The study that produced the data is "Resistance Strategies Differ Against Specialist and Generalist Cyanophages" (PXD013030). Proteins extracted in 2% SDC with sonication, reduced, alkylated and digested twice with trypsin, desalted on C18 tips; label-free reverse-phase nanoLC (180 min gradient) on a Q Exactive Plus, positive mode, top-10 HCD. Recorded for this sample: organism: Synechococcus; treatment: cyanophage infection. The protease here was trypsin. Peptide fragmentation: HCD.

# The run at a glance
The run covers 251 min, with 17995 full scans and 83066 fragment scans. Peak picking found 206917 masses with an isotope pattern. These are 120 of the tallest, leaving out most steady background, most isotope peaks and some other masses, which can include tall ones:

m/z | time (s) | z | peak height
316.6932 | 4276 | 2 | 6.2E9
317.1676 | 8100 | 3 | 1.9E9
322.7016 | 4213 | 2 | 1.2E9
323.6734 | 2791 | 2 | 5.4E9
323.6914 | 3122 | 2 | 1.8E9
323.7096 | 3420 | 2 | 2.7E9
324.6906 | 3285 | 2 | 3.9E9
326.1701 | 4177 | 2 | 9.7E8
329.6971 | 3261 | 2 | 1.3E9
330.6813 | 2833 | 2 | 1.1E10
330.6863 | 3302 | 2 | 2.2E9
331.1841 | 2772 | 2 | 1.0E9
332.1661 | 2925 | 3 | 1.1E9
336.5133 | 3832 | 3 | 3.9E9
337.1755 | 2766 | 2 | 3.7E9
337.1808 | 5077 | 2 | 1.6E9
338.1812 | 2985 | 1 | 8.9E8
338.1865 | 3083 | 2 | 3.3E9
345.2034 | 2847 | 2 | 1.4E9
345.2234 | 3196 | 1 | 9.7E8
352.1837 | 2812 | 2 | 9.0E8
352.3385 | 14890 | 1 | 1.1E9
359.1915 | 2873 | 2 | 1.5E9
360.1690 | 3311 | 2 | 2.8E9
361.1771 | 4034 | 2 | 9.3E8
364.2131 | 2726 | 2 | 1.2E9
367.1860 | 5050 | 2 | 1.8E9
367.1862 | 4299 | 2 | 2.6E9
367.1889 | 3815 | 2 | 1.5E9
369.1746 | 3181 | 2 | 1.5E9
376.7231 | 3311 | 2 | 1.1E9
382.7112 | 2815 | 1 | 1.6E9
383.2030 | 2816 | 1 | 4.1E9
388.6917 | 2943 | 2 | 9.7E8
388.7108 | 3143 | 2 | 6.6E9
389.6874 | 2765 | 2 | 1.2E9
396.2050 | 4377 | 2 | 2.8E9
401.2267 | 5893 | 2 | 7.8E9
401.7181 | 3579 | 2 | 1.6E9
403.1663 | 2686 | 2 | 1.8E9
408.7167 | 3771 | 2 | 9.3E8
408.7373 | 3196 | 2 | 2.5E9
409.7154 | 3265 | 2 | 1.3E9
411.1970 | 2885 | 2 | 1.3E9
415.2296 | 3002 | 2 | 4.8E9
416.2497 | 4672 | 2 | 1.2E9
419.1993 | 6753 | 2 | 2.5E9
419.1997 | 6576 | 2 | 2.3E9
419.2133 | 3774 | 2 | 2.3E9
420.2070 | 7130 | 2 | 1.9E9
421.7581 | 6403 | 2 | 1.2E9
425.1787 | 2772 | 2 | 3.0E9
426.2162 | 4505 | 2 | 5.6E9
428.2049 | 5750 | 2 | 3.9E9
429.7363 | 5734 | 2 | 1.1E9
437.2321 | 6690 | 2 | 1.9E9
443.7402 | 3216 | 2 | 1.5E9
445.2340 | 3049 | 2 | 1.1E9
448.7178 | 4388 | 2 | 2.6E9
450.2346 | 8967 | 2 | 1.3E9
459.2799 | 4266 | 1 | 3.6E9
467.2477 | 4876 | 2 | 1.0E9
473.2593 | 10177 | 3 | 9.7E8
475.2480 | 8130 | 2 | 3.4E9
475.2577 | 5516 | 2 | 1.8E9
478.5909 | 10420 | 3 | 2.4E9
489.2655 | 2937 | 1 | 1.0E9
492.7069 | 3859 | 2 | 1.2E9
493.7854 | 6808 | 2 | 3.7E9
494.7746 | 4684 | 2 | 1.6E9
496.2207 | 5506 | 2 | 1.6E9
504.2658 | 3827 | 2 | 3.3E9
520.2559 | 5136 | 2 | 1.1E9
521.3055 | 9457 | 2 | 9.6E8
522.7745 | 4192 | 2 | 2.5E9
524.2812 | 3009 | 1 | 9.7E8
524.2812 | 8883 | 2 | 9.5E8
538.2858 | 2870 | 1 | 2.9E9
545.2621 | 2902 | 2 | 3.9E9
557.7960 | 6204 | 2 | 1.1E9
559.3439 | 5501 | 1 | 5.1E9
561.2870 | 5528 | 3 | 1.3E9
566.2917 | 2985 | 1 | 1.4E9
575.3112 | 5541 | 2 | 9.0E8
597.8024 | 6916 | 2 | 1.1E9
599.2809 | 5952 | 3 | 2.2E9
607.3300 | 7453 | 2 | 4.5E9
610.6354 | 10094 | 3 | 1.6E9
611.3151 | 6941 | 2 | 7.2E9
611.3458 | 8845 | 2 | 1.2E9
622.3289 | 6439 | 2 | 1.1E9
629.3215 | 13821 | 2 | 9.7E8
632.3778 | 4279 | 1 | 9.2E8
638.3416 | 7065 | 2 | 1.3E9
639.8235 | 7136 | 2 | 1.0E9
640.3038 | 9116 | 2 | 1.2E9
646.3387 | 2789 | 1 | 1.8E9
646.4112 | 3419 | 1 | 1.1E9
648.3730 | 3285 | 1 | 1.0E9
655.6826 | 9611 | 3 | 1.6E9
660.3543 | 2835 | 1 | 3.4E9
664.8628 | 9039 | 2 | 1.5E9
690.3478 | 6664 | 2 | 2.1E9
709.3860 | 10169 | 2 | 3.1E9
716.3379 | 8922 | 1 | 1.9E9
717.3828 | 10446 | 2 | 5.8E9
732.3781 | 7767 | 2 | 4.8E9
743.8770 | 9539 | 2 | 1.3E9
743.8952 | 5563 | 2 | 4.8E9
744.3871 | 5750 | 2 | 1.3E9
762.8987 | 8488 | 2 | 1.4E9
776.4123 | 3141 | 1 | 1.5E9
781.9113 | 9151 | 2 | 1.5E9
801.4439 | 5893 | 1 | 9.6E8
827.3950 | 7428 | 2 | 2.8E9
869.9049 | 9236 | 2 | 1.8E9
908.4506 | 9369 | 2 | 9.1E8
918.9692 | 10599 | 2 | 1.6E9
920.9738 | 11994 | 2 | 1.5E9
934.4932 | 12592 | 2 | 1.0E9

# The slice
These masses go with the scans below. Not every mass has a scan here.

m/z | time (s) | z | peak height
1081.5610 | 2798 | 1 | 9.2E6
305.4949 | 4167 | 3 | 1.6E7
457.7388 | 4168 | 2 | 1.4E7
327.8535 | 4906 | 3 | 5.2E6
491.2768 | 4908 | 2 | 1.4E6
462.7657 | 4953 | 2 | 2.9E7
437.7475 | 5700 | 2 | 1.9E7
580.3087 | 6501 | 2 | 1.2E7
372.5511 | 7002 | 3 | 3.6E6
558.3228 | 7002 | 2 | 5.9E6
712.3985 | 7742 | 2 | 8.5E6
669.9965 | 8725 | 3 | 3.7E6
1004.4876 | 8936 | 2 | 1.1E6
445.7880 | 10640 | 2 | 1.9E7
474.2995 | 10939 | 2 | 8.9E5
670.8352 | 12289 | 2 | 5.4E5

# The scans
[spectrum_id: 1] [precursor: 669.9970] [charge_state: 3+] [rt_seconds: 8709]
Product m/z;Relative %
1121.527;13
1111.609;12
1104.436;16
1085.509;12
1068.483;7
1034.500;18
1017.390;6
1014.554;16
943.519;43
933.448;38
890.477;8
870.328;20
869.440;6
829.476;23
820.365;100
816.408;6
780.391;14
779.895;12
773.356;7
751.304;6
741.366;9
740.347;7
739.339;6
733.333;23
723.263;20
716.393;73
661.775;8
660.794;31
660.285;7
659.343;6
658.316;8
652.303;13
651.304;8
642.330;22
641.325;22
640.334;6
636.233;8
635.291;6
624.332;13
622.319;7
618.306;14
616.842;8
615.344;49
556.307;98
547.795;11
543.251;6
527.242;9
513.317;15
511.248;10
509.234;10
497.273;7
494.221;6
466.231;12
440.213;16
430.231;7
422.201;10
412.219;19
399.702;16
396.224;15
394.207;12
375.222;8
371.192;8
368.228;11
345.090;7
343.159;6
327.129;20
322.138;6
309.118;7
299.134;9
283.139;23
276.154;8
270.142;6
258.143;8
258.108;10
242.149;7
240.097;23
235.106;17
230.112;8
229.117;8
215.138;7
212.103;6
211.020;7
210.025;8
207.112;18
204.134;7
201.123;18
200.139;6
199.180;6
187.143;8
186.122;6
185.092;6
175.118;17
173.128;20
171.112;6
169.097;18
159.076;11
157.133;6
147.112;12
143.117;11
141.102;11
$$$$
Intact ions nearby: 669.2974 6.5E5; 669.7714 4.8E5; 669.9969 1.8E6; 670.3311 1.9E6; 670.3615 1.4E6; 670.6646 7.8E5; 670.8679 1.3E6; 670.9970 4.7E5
Ion assignments: 147.112 y1, 230.112 a2, 240.097 b2-H2O, 258.108 b2, 258.143 y2-H2O, 276.154 y2, 327.129 b3-H2O, 343.159 int(NEV), 375.222 y3, 440.213 b4-H2O, 509.234 y9-NH3²⁺, 527.242 b5-H2O, 618.306 y5, 640.334 b6-H2O, 733.333 y6, 816.408 b8, 820.365 y7, 869.440 b9-H2O, 933.448 y8, 1034.500 y9, 1121.527 y10
Match: EQSISITGASTLSDNEVEK
Confidence: secure, 99%

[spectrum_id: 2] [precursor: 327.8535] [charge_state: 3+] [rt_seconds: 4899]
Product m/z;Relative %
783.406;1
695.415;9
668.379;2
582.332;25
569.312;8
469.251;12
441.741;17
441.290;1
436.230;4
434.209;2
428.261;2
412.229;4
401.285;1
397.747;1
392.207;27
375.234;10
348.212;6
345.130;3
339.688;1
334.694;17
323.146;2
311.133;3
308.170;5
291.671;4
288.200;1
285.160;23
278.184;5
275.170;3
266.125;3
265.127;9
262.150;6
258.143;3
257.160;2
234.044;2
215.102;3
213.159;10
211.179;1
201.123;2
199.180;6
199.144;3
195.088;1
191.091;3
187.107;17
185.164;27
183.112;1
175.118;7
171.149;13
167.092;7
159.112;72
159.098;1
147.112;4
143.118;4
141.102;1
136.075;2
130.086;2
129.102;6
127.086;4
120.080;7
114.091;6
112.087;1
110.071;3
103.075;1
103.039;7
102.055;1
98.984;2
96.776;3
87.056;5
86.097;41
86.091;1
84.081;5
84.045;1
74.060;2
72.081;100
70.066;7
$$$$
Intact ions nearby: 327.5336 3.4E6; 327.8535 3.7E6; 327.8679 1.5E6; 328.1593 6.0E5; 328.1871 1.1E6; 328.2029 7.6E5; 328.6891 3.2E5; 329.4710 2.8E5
Ion assignments: 72.081 imm V, 86.097 imm L/I, 110.071 imm H, 112.087 imm R-NH3, 171.149 a2, 175.118 y1, 183.112 int(IS-H2O), 187.107 int(VD-CO), 199.144 b2, 201.123 int(IS), 215.102 int(VD), 262.150 y2, 285.160 y4²⁺, 308.170 int(H(cam)I), 334.694 y5²⁺, 375.234 y3, 392.207 y6²⁺, 441.741 y7²⁺, 569.312 y4, 668.379 y5, 783.406 y6
Match: VVDVH(cam)ISR
Confidence: probable, 90%

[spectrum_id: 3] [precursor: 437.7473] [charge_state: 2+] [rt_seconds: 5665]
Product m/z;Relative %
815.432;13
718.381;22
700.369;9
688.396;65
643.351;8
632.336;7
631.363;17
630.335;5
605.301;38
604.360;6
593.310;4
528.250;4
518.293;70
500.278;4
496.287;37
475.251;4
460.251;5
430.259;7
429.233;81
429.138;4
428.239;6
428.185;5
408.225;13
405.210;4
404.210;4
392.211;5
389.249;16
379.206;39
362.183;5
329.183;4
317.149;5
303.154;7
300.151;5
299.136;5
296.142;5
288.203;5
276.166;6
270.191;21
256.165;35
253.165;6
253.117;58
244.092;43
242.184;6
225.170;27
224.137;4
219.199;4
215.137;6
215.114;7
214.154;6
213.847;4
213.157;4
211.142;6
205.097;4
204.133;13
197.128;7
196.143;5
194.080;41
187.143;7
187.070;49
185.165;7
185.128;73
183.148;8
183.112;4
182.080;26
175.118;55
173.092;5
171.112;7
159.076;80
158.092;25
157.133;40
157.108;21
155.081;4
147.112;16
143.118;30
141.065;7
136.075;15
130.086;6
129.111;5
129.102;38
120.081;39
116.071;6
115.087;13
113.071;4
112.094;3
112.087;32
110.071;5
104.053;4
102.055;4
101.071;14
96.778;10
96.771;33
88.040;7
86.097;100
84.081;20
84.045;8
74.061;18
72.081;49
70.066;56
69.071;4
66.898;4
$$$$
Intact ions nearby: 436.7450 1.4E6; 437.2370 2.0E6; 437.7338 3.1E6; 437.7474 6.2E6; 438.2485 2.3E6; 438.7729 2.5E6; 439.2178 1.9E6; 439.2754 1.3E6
Ion assignments: 70.066 imm P, 84.045 imm E-H2O, 86.097 imm L/I, 102.055 imm E, 112.087 imm R-NH3, 120.081 imm F, 129.111 a1, 157.108 y1-H2O, 158.092 y1-NH3, 175.118 y1, 215.114 y2-NH3, 253.165 b2-NH3, 270.191 b2, 303.154 y5²⁺, 362.183 y3-NH3, 379.206 y3, 429.233 parent-NH3²⁺, 496.287 b4, 605.301 y5, 643.351 b5, 700.369 b6, 718.381 y6
Match: RLPEFGR
Confidence: probable, 95%

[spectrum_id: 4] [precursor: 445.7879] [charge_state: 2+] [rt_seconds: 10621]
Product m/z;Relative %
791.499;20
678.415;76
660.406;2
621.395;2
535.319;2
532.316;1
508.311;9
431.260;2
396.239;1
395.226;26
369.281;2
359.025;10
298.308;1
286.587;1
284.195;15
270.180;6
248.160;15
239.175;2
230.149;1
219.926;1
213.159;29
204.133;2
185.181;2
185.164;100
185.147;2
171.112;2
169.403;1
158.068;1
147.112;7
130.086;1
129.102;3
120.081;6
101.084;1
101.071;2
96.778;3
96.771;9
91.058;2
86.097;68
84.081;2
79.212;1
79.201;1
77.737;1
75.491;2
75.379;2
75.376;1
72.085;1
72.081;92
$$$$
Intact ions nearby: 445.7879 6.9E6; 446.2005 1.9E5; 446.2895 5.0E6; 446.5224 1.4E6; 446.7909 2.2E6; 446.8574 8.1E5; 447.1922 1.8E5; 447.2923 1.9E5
Ion assignments: 72.081 imm V, 84.081 imm K-NH3, 86.097 imm L/I, 120.081 imm F, 129.102 y1-H2O, 130.086 y1-NH3, 147.112 y1, 171.112 int(LG), 185.164 a2, 213.159 b2, 230.149 y2-H2O, 248.160 y2, 270.180 b3, 284.195 int(LGL), 395.226 y3, 431.260 int(GLIF), 508.311 y4, 621.395 y5, 660.406 y6-H2O, 678.415 y6, 791.499 y7
Match: VLGLIFTK
Confidence: secure, 99%

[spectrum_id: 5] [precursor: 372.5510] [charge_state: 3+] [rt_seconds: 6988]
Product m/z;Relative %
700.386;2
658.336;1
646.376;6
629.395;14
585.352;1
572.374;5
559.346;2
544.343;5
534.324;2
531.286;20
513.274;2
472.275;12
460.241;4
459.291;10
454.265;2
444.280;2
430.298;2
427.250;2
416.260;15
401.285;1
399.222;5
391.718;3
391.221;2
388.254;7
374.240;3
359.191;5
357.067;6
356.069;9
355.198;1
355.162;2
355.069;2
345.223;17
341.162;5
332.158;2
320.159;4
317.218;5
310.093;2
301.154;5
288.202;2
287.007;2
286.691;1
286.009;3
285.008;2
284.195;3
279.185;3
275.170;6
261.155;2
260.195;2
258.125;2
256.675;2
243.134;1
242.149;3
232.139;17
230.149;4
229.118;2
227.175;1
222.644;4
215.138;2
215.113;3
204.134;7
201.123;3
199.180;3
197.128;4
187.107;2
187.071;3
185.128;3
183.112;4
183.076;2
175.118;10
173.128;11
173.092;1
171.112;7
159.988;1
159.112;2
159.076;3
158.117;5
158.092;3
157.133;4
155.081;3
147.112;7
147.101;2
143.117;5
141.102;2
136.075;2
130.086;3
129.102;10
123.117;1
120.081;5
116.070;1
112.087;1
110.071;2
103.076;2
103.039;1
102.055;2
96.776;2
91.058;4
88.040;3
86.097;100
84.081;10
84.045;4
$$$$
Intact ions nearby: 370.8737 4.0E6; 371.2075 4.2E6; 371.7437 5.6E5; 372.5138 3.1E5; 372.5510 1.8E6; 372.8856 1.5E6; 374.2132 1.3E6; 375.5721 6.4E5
Ion assignments: 84.045 imm E-H2O, 84.081 imm K-NH3, 86.097 imm L/I, 88.040 imm D, 102.055 imm E, 112.087 imm R-NH3, 143.117 int(LG-CO), 157.133 int(AL-CO), 158.092 y1-NH3, 159.076 int(DA-CO), 171.112 int(LG), 175.118 y1, 185.128 int(AL), 187.071 int(DA), 199.180 int(II-CO), 201.123 int(ID-CO), 215.113 y2-NH3, 215.138 int(EI-CO), 227.175 int(II), 229.118 int(ID), 230.149 b2, 232.139 y2, 242.149 int(ALG), 243.134 int(EI), 345.223 y3, 359.191 b3, 416.260 y4, 444.280 a4, 454.265 b4-H2O, 472.275 b4, 513.274 y5-H2O, 531.286 y5, 700.386 b6
Match: TKEIIDALGR
Confidence: secure, 99%

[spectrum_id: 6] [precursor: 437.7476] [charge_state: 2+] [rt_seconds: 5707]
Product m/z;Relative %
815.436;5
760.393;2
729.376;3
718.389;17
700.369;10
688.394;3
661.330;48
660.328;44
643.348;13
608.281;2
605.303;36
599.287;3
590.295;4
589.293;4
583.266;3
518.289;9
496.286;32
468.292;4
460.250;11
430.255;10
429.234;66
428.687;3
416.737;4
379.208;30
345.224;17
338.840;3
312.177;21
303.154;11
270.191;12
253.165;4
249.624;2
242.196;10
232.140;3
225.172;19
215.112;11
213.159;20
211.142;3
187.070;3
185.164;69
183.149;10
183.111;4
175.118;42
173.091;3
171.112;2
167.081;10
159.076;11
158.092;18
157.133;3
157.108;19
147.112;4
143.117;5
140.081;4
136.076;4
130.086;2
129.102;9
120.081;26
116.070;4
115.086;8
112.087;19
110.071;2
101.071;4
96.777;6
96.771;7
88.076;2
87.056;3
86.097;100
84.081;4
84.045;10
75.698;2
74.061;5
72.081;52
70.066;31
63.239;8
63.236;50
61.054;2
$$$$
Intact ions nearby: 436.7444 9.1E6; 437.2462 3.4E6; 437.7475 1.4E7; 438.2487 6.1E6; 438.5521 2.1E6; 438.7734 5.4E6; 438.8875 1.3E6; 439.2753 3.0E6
The same precursor as scan 3. Recurring here: that scan's b4, b5, b6, y1, y3, y5, y5²⁺ and y6.
Ion assignments: 70.066 imm P, 84.045 imm E-H2O, 86.097 imm L/I, 112.087 imm R-NH3, 120.081 imm F, 157.108 y1-H2O, 158.092 y1-NH3, 175.118 y1, 183.149 int(LP-CO), 211.142 int(LP), 215.112 y2-NH3, 232.140 y2, 242.196 a2, 253.165 b2-NH3, 270.191 b2, 303.154 y5²⁺, 379.208 y3, 429.234 parent-NH3²⁺, 468.292 a4, 496.286 b4, 605.303 y5, 643.348 b5, 700.369 b6, 718.389 y6
Match: RLPEFGR
Confidence: probable, 95%
Looks chimeric with: LVAEDLGR, 2+, precursor 436.74. Ions: 213.159 b2, 345.224 y3, 460.250 y4, 589.293 y5, 660.328 y6

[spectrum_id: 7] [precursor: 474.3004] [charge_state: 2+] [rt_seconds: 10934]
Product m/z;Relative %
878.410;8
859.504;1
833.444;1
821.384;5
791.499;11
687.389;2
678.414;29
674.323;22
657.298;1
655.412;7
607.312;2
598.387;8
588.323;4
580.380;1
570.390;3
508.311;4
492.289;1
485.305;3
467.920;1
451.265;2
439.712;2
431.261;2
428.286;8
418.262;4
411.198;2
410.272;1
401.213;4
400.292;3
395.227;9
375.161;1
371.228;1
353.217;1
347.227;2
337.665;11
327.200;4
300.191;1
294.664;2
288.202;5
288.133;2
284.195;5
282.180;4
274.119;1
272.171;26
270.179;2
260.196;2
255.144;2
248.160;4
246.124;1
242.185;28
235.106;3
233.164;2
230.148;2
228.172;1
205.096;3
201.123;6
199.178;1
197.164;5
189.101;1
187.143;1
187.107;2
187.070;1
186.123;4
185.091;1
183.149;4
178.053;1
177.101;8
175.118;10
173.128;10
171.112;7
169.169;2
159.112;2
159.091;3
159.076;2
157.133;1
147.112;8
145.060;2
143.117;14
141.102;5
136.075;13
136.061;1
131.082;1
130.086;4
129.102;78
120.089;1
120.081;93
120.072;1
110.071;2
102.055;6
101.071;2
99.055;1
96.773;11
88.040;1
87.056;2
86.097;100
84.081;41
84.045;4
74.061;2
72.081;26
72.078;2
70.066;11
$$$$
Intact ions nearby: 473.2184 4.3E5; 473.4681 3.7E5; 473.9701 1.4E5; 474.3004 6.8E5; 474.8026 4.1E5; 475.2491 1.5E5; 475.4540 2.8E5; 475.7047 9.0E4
Relative to scan 4, the neutral mass is about 57.03 Da heavier. Shared peaks include that scan's y1, y2, y3, y4, y6 and y7. Shifted by that mass: that scan's b2 to 270.179, b3 to 327.200.
Ion assignments: 72.081 imm V, 74.061 imm T, 84.081 imm K-NH3, 86.097 imm L/I, 120.081 imm F, 129.102 a1, 130.086 y1-NH3, 143.117 int(LG-CO), 147.112 y1, 171.112 int(LG), 230.148 y2-H2O, 242.185 a2, 248.160 y2, 270.179 b2, 284.195 int(LGL), 327.200 b3, 395.227 y3, 431.261 int(GLIF), 508.311 y4, 678.414 y6, 791.499 y7
Match: (cam)-VLGLIFTK
Confidence: favoured, 75%
Not ruled out: other [outside chance, 25%]

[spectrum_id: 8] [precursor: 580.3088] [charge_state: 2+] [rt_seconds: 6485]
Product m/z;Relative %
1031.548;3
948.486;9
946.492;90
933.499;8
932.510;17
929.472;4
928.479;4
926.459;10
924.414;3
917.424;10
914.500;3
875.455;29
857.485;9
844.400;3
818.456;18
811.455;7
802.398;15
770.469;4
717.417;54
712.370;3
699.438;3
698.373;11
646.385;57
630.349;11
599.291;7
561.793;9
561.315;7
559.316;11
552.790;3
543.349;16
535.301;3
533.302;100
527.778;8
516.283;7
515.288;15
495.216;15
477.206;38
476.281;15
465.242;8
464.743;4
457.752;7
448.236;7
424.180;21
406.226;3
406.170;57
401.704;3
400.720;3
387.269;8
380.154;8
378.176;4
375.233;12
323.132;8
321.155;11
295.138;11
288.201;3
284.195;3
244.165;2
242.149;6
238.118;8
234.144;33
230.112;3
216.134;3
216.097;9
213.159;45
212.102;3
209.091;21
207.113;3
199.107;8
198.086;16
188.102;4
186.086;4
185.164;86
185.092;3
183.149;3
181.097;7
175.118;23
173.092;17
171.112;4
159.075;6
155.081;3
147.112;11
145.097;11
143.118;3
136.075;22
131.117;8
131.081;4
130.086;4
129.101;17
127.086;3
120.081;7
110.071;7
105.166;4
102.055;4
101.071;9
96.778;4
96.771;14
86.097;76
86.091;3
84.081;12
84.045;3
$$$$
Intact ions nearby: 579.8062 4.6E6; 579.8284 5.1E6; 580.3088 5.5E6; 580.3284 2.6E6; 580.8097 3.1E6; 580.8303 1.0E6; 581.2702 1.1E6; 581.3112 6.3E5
Ion assignments: 84.045 imm E-H2O, 86.097 imm L/I, 102.055 a1, 175.118 y1, 198.086 int(GGT-H2O), 199.107 a2, 209.091 b2-H2O, 212.102 int(PGG), 216.097 int(GGT), 230.112 int(GTA), 242.149 int(ALG), 288.201 y2, 323.132 b4-H2O, 375.233 y3, 424.180 b5-H2O, 457.752 y10-H2O²⁺, 476.281 y4, 495.216 b6-H2O, 515.288 y11²⁺, 533.302 y5, 646.385 y6, 717.417 y7, 857.485 y9-H2O, 914.500 y10-H2O, 932.510 y10
Match: EPGGTALGTSLR isolated at M+1
Confidence: secure, 99%

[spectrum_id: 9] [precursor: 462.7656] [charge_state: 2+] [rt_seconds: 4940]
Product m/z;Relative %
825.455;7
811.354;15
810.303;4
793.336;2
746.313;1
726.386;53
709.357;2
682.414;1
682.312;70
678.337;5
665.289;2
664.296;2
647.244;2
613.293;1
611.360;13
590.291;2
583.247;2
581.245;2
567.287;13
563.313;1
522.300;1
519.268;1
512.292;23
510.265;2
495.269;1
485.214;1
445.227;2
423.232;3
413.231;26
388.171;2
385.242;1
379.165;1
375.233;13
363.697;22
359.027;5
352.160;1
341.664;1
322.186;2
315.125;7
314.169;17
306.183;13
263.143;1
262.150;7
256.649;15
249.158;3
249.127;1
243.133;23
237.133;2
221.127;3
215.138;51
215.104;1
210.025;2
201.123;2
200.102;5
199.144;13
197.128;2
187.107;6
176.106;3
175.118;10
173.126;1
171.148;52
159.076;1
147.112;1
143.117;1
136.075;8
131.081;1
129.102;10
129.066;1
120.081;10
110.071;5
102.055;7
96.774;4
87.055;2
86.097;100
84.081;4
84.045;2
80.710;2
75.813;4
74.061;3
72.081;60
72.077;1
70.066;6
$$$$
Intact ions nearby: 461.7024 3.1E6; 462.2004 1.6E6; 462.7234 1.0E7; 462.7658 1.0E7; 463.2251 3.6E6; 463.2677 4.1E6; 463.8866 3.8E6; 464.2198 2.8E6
Relative to scan 2, the neutral mass is about 57.02 Da lighter. Shared peaks include scan 2's b2, y1, y2 and y3. Shifted by that mass, divided by the ion's charge: that scan's y4 to 512.292, y4²⁺ to 256.649, y5 to 611.360, y5²⁺ to 306.183, y6 to 726.386.
Ion assignments: 72.081 imm V, 86.097 imm L/I, 110.071 imm H, 171.148 a2, 173.126 int(IS-CO), 175.118 y1, 199.144 b2, 201.123 int(IS), 237.133 int(VH), 256.649 y4²⁺, 262.150 y2, 306.183 y5²⁺, 314.169 b3, 352.160 int(DVH), 363.697 y6²⁺, 375.233 y3, 413.231 y7²⁺, 495.269 y4-NH3, 512.292 y4, 611.360 y5, 709.357 y6-NH3, 726.386 y6, 825.455 y7
Match: VVDVHISR
Confidence: secure, 99%

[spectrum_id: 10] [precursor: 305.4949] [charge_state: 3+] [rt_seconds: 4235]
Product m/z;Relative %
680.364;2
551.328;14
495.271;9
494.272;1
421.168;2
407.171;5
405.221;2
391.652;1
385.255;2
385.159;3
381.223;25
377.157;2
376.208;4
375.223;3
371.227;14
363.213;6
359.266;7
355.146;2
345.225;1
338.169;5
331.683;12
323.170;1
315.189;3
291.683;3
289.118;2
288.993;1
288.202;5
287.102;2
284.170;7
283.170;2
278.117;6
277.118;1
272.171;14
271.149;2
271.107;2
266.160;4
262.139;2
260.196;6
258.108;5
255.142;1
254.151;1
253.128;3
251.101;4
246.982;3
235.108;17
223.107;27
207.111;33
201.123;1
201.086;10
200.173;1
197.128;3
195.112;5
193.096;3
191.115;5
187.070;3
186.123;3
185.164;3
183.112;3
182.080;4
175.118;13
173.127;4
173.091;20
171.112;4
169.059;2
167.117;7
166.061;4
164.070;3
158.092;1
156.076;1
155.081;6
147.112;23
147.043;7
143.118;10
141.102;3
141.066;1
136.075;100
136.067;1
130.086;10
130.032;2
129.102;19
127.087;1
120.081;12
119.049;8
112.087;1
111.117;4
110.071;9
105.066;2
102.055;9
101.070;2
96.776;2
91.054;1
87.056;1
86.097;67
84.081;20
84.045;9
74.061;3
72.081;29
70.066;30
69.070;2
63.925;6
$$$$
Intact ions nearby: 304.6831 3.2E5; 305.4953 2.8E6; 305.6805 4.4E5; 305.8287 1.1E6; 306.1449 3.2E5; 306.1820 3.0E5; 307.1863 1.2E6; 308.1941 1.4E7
Ion assignments: 70.066 imm P, 74.061 y1²⁺, 84.045 imm E-H2O, 84.081 imm K-NH3, 86.097 imm L/I, 102.055 imm E, 110.071 imm H, 129.102 y1-H2O, 130.086 y1-NH3, 136.075 imm Y, 143.118 int(GL-CO), 147.112 y1, 169.059 int(EG-H2O), 171.112 int(GL), 173.091 int(AE-CO), 187.070 int(EG), 191.115 y3²⁺, 201.086 int(AE), 207.111 a2, 235.108 b2, 258.108 int(AEG), 266.160 y2-H2O, 284.170 y2, 331.683 y6-H2O²⁺, 363.213 y3-H2O, 376.208 y7²⁺, 381.223 y3, 405.221 int(GLPH), 421.168 b4, 551.328 y5, 680.364 y6
Match: YAEGLPHK
Confidence: secure, 99%

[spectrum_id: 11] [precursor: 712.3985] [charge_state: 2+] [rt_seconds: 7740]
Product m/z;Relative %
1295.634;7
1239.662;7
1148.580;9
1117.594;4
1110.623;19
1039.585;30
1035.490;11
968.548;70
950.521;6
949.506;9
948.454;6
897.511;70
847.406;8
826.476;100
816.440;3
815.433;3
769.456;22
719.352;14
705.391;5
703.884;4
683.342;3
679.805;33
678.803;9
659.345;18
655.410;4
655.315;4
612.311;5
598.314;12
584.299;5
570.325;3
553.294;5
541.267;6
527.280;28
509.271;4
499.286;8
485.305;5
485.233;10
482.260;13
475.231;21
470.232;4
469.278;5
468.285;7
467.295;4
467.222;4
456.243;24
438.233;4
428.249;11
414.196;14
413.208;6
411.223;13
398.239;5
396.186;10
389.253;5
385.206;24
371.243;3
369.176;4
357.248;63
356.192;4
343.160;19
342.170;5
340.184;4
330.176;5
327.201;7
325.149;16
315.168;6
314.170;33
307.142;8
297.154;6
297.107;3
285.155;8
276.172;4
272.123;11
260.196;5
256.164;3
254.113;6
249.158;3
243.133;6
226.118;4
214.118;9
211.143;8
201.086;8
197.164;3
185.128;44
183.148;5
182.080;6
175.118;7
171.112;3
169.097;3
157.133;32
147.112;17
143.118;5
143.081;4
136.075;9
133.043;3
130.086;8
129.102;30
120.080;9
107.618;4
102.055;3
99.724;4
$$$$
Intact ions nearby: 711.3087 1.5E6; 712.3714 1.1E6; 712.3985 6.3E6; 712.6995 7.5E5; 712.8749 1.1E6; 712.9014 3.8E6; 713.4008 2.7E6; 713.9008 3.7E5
Ion assignments: 102.055 imm E, 129.102 y1-H2O, 130.086 y1-NH3, 143.081 int(AA), 143.118 int(GL-CO), 147.112 y1, 157.133 a2, 171.112 int(GL), 183.148 int(PL-CO), 185.128 b2, 201.086 int(EA), 211.143 int(PL), 214.118 int(AAA), 226.118 int(QP), 243.133 int(LE), 254.113 int(EAA-H2O), 260.196 y2, 272.123 int(EAA), 285.155 int(AAAA), 314.170 b3, 343.160 int(EAAA), 356.192 int(GGLQ), 357.248 y3, 385.206 b4, 428.249 a5, 438.233 b5-H2O, 456.243 b5, 467.295 y4-H2O, 468.285 y4-NH3, 485.305 y4, 499.286 a6, 509.271 b6-H2O, 527.280 b6, 570.325 a7, 598.314 b7, 655.410 y6, 703.884 parent-NH3²⁺, 769.456 y8, 826.476 y9, 897.511 y10, 968.548 y11, 1039.585 y12, 1110.623 y13, 1239.662 y14
Match: ALEAAAAGGGGLQPLK
Confidence: secure, 99%

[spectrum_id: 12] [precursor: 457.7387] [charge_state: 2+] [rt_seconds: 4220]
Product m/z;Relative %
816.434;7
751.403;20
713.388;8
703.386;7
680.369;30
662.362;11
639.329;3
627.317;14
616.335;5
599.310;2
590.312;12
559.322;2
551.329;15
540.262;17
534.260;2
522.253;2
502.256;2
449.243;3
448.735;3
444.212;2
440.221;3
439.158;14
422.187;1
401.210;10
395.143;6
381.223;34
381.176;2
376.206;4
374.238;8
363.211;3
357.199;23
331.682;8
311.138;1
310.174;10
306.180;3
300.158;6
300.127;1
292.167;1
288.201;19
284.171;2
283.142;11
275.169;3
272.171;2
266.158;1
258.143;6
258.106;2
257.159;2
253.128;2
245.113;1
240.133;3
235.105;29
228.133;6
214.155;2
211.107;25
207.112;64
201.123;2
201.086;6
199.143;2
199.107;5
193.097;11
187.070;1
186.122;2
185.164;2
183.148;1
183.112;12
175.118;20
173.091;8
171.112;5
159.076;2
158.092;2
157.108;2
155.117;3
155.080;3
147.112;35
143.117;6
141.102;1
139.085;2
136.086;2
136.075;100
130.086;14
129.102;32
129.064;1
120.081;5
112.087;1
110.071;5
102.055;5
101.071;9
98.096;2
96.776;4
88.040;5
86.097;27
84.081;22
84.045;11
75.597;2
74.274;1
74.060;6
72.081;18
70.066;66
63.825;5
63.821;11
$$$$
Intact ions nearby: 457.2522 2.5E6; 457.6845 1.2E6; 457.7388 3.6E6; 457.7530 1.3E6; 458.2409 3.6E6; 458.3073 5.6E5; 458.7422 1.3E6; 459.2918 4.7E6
The same neutral mass as scan 10, at another charge and at about the same time. Shared peaks include that scan's b2, y1, y2, y3, y5, y6 and y7²⁺.
Ion assignments: 70.066 imm P, 84.045 imm E-H2O, 84.081 imm K-NH3, 86.097 imm L/I, 102.055 imm E, 110.071 imm H, 129.102 y1-H2O, 130.086 y1-NH3, 136.075 imm Y, 143.117 int(GL-CO), 147.112 y1, 159.076 int(EG-CO), 171.112 int(GL), 173.091 int(AE-CO), 187.070 int(EG), 201.086 int(AE), 207.112 a2, 235.105 b2, 258.106 int(AEG), 266.158 y2-H2O, 284.171 y2, 331.682 y6-H2O²⁺, 363.211 y3-H2O, 376.206 y7²⁺, 381.223 y3, 448.735 parent-H2O²⁺, 551.329 y5, 662.362 y6-H2O, 680.369 y6, 751.403 y7
Match: YAEGLPHK
Confidence: secure, 99%

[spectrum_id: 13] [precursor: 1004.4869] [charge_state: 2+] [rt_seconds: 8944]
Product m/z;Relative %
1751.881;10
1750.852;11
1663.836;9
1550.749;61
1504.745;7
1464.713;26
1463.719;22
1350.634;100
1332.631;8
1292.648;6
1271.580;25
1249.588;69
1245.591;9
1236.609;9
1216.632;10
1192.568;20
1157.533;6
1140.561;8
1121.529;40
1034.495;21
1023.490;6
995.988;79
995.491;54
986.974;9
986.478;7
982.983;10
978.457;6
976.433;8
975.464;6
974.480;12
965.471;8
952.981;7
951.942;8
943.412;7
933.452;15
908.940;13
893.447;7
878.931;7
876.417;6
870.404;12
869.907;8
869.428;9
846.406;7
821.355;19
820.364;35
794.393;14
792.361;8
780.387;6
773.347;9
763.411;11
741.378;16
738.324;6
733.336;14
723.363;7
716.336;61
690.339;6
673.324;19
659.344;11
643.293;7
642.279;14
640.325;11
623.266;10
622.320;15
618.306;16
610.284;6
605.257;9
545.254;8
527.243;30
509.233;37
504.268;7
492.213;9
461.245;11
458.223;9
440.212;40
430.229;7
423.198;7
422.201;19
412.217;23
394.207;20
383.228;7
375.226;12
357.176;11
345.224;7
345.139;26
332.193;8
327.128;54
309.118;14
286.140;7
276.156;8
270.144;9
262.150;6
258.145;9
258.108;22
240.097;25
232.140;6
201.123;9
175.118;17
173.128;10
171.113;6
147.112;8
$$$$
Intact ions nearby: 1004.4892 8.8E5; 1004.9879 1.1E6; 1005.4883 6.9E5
The same neutral mass as scan 1, at another charge, but 4 min later. Shared peaks include scan 1's y2, y3, y5, y6, y7, y8, y9 and y10.
Ion assignments: 147.112 y1, 173.128 int(SI-CO), 201.123 int(SI), 240.097 b2-H2O, 258.108 b2, 258.145 y2-H2O, 276.156 y2, 327.128 b3-H2O, 345.139 b3, 375.226 y3, 430.229 a4, 440.212 b4-H2O, 458.223 b4, 504.268 y4, 509.233 y9-NH3²⁺, 527.243 b5-H2O, 545.254 b5, 618.306 y5, 640.325 b6-H2O, 723.363 y14-H2O²⁺, 733.336 y6, 741.378 b7-H2O, 820.364 y7, 869.428 b9-H2O, 933.452 y8, 974.480 b10, 995.491 parent-H2O²⁺, 995.988 parent-H2O²⁺ 13C, 1034.495 y9, 1121.529 y10, 1192.568 y11, 1249.588 y12, 1332.631 y13-H2O, 1350.634 y13, 1463.719 y14, 1464.713 y14 13C, 1550.749 y15, 1663.836 y16, 1750.852 y17
Match: EQSISITGASTLSDNEVEK
Confidence: secure, 99%

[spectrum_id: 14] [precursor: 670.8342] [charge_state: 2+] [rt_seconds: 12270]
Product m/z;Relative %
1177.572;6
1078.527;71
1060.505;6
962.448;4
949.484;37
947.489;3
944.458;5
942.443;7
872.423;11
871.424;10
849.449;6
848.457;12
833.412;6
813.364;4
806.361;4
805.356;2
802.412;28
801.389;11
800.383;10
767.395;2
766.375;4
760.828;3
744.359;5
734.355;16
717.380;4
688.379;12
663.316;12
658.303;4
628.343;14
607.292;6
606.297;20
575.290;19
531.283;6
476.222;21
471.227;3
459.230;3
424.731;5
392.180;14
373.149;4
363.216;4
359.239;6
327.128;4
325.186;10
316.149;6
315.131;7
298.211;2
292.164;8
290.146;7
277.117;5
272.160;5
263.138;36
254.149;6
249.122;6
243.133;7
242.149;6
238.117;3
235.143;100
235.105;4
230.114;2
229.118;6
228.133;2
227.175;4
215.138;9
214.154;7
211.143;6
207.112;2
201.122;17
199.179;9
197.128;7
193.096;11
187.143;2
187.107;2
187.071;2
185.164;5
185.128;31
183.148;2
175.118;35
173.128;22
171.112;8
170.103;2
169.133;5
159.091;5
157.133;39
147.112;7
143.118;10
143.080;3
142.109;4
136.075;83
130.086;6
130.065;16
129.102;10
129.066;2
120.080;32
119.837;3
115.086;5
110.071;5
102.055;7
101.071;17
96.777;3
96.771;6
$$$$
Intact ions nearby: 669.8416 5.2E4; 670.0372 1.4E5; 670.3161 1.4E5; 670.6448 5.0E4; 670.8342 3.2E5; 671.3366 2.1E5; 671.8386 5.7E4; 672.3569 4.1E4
Ion assignments: 102.055 imm E, 120.080 imm F, 136.075 imm Y, 159.091 imm W, 175.118 y1, 201.122 int(VE-CO), 228.133 int(NL), 229.118 int(VE), 235.143 a2, 249.122 int(EF-CO), 263.138 b2, 277.117 int(EF), 290.146 y2, 392.180 b3, 476.222 y3, 575.290 y4, 688.379 y5, 766.375 b6, 802.412 y6, 949.484 y7, 1078.527 y8
Match: YVEFNLVWDR
Confidence: secure, 99%

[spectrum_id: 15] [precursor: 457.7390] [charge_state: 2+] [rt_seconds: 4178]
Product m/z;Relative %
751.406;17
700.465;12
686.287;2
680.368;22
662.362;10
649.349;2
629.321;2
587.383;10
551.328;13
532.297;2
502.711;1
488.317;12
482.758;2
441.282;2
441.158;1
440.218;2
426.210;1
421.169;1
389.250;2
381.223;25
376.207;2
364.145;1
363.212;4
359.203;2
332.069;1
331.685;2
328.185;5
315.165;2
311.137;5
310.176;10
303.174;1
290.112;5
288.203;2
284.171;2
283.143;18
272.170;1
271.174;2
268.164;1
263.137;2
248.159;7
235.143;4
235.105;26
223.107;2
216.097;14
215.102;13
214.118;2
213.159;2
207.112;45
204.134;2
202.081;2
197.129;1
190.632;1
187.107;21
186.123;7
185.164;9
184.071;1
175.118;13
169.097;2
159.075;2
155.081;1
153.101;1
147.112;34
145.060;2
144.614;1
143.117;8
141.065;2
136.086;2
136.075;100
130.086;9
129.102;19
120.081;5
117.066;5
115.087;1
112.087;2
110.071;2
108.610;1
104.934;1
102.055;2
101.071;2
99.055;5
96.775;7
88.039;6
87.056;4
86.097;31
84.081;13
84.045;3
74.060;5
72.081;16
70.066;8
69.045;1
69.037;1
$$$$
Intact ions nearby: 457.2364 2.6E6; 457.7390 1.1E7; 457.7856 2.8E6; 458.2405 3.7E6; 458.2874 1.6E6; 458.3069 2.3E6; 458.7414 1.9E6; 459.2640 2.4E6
Same neutral mass as scan 10, in a different charge state. The peaks in common include scan 10's b2, b4, y1, y2, y3, y5, y6 and y7²⁺.
Ion assignments: 70.066 imm P, 84.045 imm E-H2O, 84.081 imm K-NH3, 86.097 imm L/I, 102.055 imm E, 110.071 imm H, 129.102 y1-H2O, 130.086 y1-NH3, 136.075 imm Y, 147.112 y1, 207.112 a2, 235.105 b2, 268.164 int(GLP), 284.171 y2, 331.685 y6-H2O²⁺, 363.212 y3-H2O, 364.145 b3, 376.207 y7²⁺, 381.223 y3, 421.169 b4, 551.328 y5, 662.362 y6-H2O, 680.368 y6, 751.406 y7
Match: YAEGLPHK
Confidence: secure, 99%

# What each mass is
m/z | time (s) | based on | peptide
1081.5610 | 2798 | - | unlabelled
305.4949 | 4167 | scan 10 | YAEGLPHK
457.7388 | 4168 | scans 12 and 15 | YAEGLPHK
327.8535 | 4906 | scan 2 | VVDVH(cam)ISR
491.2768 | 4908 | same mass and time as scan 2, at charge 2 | VVDVH(cam)ISR
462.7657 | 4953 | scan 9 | VVDVHISR
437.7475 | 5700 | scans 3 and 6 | RLPEFGR
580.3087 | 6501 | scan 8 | EPGGTALGTSLR isolated at M+1
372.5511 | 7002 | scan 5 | TKEIIDALGR
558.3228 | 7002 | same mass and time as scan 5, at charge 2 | TKEIIDALGR
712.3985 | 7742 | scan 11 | ALEAAAAGGGGLQPLK
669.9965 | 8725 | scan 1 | EQSISITGASTLSDNEVEK
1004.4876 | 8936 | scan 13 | EQSISITGASTLSDNEVEK
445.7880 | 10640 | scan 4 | VLGLIFTK
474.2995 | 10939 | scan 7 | (cam)-VLGLIFTK (uncertain)
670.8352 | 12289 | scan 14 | YVEFNLVWDR